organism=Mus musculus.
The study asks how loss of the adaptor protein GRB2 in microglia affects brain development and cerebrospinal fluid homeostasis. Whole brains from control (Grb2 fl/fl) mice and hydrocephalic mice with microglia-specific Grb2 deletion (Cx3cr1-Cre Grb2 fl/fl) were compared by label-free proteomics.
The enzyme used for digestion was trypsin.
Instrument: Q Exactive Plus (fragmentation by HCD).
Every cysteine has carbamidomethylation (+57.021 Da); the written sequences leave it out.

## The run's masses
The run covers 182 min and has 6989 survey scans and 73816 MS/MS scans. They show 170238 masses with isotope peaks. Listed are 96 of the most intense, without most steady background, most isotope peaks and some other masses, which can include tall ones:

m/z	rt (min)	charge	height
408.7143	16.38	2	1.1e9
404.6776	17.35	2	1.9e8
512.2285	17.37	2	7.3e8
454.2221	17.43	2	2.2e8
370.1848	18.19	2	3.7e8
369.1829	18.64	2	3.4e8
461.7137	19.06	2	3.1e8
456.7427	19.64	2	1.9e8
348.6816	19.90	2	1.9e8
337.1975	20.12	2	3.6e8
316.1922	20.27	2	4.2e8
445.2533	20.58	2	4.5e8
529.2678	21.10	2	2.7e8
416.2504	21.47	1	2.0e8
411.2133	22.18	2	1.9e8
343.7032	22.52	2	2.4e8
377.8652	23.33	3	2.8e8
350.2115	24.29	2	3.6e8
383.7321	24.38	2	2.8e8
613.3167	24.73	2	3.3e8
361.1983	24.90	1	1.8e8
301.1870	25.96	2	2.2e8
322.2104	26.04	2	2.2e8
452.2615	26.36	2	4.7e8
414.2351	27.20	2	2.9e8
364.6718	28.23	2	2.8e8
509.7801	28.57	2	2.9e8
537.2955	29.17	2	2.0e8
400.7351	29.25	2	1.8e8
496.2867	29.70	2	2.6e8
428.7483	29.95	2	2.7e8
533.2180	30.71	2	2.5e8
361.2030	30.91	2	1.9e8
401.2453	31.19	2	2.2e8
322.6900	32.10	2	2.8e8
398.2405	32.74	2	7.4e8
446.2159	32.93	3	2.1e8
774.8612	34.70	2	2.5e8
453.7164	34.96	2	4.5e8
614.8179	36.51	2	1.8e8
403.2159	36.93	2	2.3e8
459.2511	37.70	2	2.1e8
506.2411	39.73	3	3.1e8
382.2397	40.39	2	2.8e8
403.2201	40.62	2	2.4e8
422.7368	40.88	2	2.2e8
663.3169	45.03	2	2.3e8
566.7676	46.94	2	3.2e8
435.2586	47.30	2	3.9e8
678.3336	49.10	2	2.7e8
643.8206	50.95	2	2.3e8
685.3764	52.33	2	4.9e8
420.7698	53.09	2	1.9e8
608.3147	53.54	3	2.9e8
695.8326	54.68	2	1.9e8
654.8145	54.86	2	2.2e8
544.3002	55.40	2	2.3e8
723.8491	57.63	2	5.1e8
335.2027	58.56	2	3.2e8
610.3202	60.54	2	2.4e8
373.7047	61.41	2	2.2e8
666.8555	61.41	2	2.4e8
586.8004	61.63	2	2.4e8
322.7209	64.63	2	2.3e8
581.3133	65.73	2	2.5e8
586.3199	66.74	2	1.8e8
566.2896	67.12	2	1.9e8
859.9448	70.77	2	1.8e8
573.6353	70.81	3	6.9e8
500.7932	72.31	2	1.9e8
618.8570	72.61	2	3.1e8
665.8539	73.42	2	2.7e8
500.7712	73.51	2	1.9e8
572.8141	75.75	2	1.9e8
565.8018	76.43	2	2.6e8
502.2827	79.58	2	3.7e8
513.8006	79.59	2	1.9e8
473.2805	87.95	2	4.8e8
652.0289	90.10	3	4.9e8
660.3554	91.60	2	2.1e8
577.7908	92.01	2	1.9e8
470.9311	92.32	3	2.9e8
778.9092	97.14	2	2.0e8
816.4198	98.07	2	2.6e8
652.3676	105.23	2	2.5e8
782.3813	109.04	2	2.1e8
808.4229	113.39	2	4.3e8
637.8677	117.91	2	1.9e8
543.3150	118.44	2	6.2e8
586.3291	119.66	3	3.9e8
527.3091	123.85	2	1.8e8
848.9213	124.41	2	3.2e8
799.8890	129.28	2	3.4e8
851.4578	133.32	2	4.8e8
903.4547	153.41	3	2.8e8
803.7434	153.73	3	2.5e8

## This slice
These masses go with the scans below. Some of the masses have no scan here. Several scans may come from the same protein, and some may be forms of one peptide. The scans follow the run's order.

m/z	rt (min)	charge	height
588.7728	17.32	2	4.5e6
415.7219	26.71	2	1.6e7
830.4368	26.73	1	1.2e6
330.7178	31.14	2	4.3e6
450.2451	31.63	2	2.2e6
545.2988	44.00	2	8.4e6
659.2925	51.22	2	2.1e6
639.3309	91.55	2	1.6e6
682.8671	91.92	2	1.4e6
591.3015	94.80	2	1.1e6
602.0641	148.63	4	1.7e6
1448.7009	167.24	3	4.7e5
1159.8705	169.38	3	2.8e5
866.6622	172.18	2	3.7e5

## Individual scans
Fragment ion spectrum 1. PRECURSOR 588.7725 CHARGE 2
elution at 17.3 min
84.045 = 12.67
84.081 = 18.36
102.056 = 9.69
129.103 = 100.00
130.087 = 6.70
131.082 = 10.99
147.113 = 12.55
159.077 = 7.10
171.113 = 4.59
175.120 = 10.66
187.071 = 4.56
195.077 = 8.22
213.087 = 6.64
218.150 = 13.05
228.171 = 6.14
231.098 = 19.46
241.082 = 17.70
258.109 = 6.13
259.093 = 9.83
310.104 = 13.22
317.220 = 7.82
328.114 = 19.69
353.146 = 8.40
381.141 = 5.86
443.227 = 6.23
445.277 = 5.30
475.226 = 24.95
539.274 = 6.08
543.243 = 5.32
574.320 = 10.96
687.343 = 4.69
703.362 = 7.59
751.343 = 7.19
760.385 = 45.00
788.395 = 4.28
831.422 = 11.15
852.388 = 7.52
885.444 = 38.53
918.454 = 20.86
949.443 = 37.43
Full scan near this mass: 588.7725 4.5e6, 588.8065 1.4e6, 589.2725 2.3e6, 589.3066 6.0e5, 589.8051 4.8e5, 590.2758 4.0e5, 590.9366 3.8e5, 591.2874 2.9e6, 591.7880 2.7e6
Ion assignments:
147.11  y1 +K
218.15  y2 +A
317.22  y3 +V
445.28  y4 +Q
574.32  y5 +E
703.36  y6 +E
760.39  y7 +G
831.42  y8 +A
918.45  y9 +S
259.09  b2 +EE
129.10  y1-18
130.09  y1-17
241.08  b2-18
328.11  b3-18
102.06  a1
231.10  a2
258.11  int. AGE
84.05  imm. E-18
84.08  imm. K-17
Best match: EESAGEEQVAK (secure)
From: Neurofilament light polypeptide (Nefl, P08551)

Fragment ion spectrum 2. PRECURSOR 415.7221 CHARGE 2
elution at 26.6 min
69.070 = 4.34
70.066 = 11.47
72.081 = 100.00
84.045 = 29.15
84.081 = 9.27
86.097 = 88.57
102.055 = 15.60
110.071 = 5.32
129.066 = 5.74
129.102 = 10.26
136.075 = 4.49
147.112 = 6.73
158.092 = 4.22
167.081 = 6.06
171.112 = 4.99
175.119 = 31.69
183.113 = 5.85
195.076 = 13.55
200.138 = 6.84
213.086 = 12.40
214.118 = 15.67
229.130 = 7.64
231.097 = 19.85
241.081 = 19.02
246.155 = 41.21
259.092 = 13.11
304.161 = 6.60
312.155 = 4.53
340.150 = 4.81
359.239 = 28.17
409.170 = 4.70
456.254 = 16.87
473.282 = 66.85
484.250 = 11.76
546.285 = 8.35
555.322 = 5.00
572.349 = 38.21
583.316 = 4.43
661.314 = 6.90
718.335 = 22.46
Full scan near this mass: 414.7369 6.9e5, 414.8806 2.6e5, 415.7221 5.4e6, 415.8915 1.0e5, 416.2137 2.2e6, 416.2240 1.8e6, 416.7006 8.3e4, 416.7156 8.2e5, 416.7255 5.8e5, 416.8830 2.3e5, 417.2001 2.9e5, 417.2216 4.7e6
Ion assignments:
175.12  y1 +R
246.16  y2 +A
359.24  y3 +I
473.28  y4 +N
572.35  y5 +V
259.09  b2 +EE
158.09  y1-17
229.13  y2-17
456.25  y4-17
555.32  y5-17
241.08  b2-18
340.15  b3-18
102.06  a1
231.10  a2
214.12  int. VN
72.08  imm. V
84.05  imm. E-18
86.10  imm. L/I
Best match: EEVNIAR (secure)
From: Neuronal-specific septin-3 (Septin3, Q9Z1S5)

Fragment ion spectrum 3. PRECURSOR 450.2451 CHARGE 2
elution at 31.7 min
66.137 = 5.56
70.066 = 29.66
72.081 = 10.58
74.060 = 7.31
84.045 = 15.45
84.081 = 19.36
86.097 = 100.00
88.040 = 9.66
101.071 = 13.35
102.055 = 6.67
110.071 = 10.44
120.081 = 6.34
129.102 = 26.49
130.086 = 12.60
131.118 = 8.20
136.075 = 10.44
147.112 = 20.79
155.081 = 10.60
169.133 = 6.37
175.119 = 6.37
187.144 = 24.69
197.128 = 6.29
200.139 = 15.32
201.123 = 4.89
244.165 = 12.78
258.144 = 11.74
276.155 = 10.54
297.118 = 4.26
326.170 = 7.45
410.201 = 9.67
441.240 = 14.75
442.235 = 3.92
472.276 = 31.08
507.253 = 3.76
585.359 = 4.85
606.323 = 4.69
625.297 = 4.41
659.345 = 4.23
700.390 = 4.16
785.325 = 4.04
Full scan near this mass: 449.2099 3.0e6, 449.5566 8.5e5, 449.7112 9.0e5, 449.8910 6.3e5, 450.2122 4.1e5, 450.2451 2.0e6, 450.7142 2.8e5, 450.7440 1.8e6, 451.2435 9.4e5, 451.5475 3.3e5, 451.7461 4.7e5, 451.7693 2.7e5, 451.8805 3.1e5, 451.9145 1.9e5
Ion assignments:
147.11  y1 +K
276.16  y2 +E
472.28  y4 +PV
585.36  y5 +L
700.39  y6 +D
129.10  y1-18
130.09  y1-17
258.14  y2-18
297.12  b3-18
410.20  b4-18
507.25  b5-18
606.32  b6-18
101.07  a1
441.24  parent-18(2+)
169.13  int. PV-28
197.13  int. PV
326.17  int. DLP
70.07  imm. P
72.08  imm. V
84.05  imm. E-18
84.08  imm. K-17
86.10  imm. L/I
88.04  imm. D
102.06  imm. E
Best match: QADLPVEK (secure)
From: Intracellular hyaluronan-binding protein 4 (Habp4, Q9JKS5)

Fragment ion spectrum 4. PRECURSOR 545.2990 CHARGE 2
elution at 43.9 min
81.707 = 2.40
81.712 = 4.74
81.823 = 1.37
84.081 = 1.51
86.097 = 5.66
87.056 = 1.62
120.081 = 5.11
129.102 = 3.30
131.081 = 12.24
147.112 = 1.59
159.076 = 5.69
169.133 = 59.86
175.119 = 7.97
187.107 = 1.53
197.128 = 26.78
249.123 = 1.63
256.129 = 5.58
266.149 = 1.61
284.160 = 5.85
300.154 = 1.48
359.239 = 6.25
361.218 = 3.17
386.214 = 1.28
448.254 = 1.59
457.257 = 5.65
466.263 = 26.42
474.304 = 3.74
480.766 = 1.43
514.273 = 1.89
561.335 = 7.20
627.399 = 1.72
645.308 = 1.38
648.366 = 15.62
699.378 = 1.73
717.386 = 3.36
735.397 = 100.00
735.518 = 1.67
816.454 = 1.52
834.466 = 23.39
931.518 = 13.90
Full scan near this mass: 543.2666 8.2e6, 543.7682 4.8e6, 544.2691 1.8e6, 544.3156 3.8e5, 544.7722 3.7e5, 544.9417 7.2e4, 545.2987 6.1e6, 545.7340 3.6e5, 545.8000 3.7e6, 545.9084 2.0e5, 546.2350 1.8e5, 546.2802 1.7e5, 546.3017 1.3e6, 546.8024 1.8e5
Ion assignments:
175.12  y1 +R
361.22  y3 +SV
474.30  y4 +L
561.34  y5 +S
648.37  y6 +S
735.40  y7 +S
834.47  y8 +V
931.52  y9 +P
466.26  y9(2+)
159.08  b2 +SA
256.13  b3 +P
717.39  y7-18
816.45  y8-18
457.26  y9-18(2+)
131.08  a2
169.13  int. PV-28
187.11  int. VS
197.13  int. PV
266.15  int. PVS-18
284.16  int. PVS
86.10  imm. L/I
Best match: SAPVSSSLSVR (secure)
From: Neurofilament light polypeptide (Nefl, P08551)

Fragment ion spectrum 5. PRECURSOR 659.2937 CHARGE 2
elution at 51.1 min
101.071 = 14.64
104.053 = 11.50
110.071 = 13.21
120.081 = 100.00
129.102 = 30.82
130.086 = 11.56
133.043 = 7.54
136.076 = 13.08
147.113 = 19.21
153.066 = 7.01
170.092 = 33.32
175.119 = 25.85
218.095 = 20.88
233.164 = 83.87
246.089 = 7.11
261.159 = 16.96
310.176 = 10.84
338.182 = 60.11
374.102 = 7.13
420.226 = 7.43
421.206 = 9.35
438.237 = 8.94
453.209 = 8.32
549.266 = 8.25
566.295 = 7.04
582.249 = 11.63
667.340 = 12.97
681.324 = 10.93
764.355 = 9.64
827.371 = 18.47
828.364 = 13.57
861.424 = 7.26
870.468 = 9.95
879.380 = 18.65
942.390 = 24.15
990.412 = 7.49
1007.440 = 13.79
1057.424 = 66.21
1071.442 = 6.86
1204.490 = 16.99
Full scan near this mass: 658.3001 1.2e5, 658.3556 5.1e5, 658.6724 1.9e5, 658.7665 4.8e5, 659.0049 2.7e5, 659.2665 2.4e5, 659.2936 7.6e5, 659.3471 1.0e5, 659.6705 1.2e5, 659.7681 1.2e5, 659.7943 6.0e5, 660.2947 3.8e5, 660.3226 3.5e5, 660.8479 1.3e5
Ion assignments:
147.11  y1 +K
310.18  y2 +Y
438.24  y3 +Q
566.30  y4 +Q
667.34  y5 +T
827.37  y6 +C
942.39  y7 +D
1057.42  y8 +D
1204.49  y9 +F
261.16  b2 +LF
129.10  y1-18
130.09  y1-17
420.23  y3-18
421.21  y3-17
549.27  y4-17
233.16  a2
101.07  imm. Q
120.08  imm. F
133.04  imm. C(cam)
136.08  imm. Y
Best match: LFDDCTQQYK (secure)
From: Serine/threonine-protein phosphatase 2A 56 kDa regulatory subunit (Ppp2r5d, Q7TNL5)

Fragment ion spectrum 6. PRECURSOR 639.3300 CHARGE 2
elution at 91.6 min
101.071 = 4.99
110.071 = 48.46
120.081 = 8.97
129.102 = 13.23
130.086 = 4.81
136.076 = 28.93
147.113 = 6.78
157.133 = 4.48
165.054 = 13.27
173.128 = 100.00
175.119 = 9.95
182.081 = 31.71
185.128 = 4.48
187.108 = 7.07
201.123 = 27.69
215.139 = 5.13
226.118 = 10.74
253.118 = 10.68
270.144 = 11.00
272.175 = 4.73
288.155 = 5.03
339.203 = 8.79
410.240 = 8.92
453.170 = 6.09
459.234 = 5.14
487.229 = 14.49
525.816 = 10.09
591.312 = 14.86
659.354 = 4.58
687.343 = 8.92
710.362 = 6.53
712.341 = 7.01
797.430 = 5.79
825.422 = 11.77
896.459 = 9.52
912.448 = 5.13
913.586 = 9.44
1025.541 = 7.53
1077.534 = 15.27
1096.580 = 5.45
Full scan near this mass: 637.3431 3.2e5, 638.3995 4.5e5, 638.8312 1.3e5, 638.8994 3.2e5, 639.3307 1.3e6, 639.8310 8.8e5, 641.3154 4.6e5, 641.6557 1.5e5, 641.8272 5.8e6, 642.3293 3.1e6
Ion assignments:
182.08  y1 +Y
253.12  y2 +A
591.31  y5 +PQL
1077.53  y9
201.12  b2 +SL
288.16  b3 +S
687.34  b6 +VYH
912.45  b8 +PQ
1025.54  b9 +L
1096.58  b10 +A
270.14  b3-18
173.13  a2
659.35  a6
157.13  int. LA-28
185.13  int. LA
187.11  int. SV
226.12  int. PQ
339.20  int. PQL
410.24  int. PQLA
487.23  int. SVYH
101.07  imm. Q
110.07  imm. H
136.08  imm. Y
Best match: SLSVYHPQLAY (secure)
From: Serine/threonine-protein phosphatase 2A 56 kDa regulatory subunit (Ppp2r5d, Q7TNL5)

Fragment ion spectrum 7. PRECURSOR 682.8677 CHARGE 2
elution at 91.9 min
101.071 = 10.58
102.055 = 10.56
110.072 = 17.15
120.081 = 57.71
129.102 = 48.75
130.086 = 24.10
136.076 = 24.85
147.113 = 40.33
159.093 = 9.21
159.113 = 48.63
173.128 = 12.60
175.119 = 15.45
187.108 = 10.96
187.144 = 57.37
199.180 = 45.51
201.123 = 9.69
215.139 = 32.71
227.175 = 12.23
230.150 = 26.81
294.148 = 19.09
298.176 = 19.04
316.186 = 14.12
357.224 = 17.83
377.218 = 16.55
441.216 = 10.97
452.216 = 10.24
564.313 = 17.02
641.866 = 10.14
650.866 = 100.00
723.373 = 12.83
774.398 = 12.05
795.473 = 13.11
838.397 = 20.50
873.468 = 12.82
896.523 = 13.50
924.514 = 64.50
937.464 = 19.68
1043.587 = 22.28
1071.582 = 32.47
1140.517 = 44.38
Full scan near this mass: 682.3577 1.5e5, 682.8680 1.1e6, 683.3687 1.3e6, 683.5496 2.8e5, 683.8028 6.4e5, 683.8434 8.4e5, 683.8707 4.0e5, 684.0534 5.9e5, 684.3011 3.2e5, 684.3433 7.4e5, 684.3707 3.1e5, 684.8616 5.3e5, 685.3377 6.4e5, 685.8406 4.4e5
Ion assignments:
147.11  y1 +K
294.15  y2 +M[Oxidation]
441.22  y3 +F
201.12  b2 +SL
357.22  b3 +R
795.47  b7
924.51  b8 +E
1071.58  b9 +F
129.10  y1-18
130.09  y1-17
230.15  y2-64
377.22  y3-64
173.13  a2
896.52  a8
1043.59  a9
650.87  parent-64(2+)
102.06  imm. E
120.08  imm. F
Best match: SLRPLDIEFM[Oxidation]K (uncertain); or SLRPLDLEFM[Oxidation]K (uncertain)
From: Neuronal-specific septin-3 (Septin3, Q9Z1S5) (or a close relative)

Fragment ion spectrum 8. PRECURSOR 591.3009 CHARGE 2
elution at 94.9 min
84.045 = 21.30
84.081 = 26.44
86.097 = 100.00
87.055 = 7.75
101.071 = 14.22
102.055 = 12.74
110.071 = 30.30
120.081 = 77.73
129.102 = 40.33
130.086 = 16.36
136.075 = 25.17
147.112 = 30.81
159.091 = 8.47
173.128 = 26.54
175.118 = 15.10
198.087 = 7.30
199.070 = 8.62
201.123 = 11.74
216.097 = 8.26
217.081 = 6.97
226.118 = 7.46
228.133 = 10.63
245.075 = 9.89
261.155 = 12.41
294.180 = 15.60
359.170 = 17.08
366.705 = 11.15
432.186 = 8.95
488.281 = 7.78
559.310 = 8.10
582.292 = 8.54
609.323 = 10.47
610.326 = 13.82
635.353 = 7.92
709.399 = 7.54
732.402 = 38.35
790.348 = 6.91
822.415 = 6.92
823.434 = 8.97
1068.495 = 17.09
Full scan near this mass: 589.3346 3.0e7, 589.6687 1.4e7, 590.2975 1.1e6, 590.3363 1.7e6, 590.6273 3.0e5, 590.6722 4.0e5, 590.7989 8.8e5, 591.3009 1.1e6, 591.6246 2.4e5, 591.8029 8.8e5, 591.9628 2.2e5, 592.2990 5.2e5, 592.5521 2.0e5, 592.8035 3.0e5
Ion assignments:
147.11  y1 +K
261.16  y2 +N
488.28  y4 +NL
635.35  y5 +F
732.40  y6 +P
366.71  y6(2+)
216.10  b2 +QS
129.10  y1-18
130.09  y1-17
198.09  b2-18
199.07  b2-17
432.19  b4-18
790.35  b7-18
101.07  a1
582.29  parent-18(2+)
228.13  int. NL
359.17  int. PFN
84.05  imm. Q-17
84.08  imm. K-17
86.10  imm. L/I
87.06  imm. N
120.08  imm. F
Best match: QSSFPFNLNK (secure)
From: Serine/threonine-protein phosphatase 2A 56 kDa regulatory subunit (Ppp2r5d, Q7TNL5)

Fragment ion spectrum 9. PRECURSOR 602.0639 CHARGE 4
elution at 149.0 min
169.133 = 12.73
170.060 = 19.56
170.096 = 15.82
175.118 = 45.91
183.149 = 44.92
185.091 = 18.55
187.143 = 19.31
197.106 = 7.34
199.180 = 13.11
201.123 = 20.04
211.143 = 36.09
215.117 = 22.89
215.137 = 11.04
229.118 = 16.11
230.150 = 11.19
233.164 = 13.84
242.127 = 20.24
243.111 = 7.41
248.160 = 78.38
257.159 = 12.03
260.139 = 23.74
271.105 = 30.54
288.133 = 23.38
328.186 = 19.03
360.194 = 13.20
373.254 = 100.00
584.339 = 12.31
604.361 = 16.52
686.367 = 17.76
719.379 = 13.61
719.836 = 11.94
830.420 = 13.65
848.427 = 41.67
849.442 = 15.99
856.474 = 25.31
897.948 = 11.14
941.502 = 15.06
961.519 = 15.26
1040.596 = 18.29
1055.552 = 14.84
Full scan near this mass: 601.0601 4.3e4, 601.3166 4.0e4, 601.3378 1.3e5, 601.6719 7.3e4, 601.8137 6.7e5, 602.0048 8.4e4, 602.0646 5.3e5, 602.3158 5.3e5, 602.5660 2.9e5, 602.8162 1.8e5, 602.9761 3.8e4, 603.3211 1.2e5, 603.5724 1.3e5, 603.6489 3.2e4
Ion assignments: -
Best match: no confident match

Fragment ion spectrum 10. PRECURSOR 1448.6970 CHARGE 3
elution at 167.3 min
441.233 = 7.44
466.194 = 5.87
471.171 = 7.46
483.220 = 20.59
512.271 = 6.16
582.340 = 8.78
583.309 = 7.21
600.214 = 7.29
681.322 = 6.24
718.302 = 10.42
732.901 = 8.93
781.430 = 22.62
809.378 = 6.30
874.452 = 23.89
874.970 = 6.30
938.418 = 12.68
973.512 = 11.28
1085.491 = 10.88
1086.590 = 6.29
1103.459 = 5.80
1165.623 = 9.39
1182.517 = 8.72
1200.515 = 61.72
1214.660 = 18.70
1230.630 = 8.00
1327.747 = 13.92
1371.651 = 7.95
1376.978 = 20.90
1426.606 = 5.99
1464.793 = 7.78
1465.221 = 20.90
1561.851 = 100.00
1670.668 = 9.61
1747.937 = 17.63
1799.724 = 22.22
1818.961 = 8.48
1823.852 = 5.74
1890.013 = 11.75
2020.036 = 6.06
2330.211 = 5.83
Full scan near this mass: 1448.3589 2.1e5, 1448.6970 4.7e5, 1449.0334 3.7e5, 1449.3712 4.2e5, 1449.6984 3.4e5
Ion assignments:
582.34  y4
874.45  y6 +YE
973.51  y7 +V
1086.59  y8 +L
1214.66  y9 +Q
1327.75  y10 +L
1464.79  y11 +H
732.90  y11(2+)
1561.85  y12 +P
781.43  y12(2+)
1747.94  y13 +W
1818.96  y14 +A
1890.01  y15 +A
2330.21  y19
1165.62  y19(2+)
1465.22  y24(2+)
1823.85  y31(2+)
583.31  b6
441.23  int. EPTL
471.17  int. DPEE
483.22  int. PPSSN
512.27  int. PTLEA
600.21  int. PEEDE
Best match: TLPPSSNPTGAEFDPEEDEPTLEAAWPHLQLVYEFFLR at M+1 (favoured); or TLPPSSN[Deamidated]PTGAEFDPEEDEPTLEAAWPHLQLVYEFFLR (outside chance)
From: Serine/threonine-protein phosphatase 2A 56 kDa regulatory subunit (Ppp2r5d, Q7TNL5)

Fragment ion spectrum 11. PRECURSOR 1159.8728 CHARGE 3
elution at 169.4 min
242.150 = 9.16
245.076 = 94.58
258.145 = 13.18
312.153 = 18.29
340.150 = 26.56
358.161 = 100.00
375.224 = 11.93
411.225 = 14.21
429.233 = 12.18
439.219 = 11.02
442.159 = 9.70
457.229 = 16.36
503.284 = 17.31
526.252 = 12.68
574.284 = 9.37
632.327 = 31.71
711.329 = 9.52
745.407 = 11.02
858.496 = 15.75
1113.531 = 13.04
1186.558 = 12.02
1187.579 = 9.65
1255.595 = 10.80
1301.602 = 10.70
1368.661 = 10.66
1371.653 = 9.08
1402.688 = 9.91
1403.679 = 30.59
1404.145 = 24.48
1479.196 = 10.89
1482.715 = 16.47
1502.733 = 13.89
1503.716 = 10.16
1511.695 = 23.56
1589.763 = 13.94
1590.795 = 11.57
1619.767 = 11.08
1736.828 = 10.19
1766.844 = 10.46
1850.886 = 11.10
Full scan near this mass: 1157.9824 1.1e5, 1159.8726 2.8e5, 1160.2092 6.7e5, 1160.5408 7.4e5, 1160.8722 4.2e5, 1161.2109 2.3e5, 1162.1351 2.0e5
Ion assignments:
375.22  y3 +VEK
503.28  y4 +Q
632.33  y5 +E
745.41  y6 +I
858.50  y7 +L
1368.66  y11
1482.72  y12 +N
1619.77  y13 +H
1766.84  y14 +F
1186.56  y19(2+)
1301.60  y21(2+) +TE
245.08  b2 +ED
358.16  b3 +L
457.23  b4 +V
258.15  y2-18
340.15  b3-18
439.22  b4-18
526.25  b5-18
711.33  b7-18
429.23  a4
Best match: EDLVSQGFTEFTIEDFHNTFM[Oxidation]DLIEQVEK (secure)
From: Ubiquitin thioesterase OTUB1 (Otub1, Q7TQI3)

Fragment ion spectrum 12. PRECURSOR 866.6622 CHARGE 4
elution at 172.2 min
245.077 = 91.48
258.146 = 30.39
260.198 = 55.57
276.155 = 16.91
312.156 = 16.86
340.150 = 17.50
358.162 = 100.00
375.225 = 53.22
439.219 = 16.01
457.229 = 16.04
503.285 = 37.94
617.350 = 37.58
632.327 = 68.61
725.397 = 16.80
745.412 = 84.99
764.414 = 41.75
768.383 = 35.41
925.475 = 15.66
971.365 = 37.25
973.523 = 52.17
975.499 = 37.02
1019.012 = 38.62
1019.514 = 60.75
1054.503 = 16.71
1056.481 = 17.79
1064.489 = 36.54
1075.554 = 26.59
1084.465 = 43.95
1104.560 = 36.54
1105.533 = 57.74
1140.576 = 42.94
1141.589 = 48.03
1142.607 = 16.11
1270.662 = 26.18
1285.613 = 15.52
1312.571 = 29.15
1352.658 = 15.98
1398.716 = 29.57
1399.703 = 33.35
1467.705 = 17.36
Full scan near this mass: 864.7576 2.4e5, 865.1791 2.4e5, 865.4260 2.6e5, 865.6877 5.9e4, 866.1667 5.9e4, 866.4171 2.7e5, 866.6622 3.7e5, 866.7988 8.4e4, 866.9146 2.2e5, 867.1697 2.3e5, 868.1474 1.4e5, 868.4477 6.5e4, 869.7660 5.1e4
Ion assignments:
276.16  y2 +EK
375.23  y3 +V
503.29  y4 +Q
632.33  y5 +E
745.41  y6 +I
973.52  y8 +DL
1104.56  y9 +M
1054.50  y17(2+)
245.08  b2 +ED
358.16  b3 +L
457.23  b4 +V
1467.71  b13
258.15  y2-18
340.15  b3-18
439.22  b4-18
Best match: EDLVSQGFTEFTIEDFHNTFMDLIEQVEK at M+2 (favoured); or EDLVSQGFTEFTIEDFHN[Deamidated]TFMDLIEQVEK at M+1 (outside chance)
From: Ubiquitin thioesterase OTUB1 (Otub1, Q7TQI3)

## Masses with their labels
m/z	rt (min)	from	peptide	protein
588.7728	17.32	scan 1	EESAGEEQVAK	Nefl
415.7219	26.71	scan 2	EEVNIAR	Septin3
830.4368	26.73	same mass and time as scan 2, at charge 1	EEVNIAR	Septin3
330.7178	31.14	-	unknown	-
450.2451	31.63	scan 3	QADLPVEK	Habp4
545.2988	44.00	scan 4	SAPVSSSLSVR	Nefl
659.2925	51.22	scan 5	LFDDCTQQYK	Ppp2r5d
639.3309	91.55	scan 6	SLSVYHPQLAY	Ppp2r5d
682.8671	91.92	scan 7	SLRPLDIEFM[Oxidation]K (I or L uncertain)	Septin3 (or a close relative)
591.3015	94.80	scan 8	QSSFPFNLNK	Ppp2r5d
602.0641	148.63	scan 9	unknown	-
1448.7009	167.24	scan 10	TLPPSSNPTGAEFDPEEDEPTLEAAWPHLQLVYEFFLR at M+1 (uncertain)	Ppp2r5d
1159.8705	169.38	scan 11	EDLVSQGFTEFTIEDFHNTFM[Oxidation]DLIEQVEK	Otub1
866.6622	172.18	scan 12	EDLVSQGFTEFTIEDFHNTFMDLIEQVEK at M+2 (uncertain)	Otub1

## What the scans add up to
- Scans 1 and 4: 2 peptides of Neurofilament light polypeptide (Nefl, P08551). These scans cover residues 44-54 and 530-540 of its 543 residues.
- Scans 2 and 7: 2 peptides of Neuronal-specific septin-3 (Septin3, Q9Z1S5). These scans cover residues 156-162 and 184-194 of its 350 residues. 1 of the peptides could also come from a close relative.
- Scans 5, 6, 8 and 10: 4 peptides of Serine/threonine-protein phosphatase 2A 56 kDa regulatory subunit (Ppp2r5d, Q7TNL5). These scans cover residues 80-89, 175-212, 328-338 and 473-482 of its 595 residues.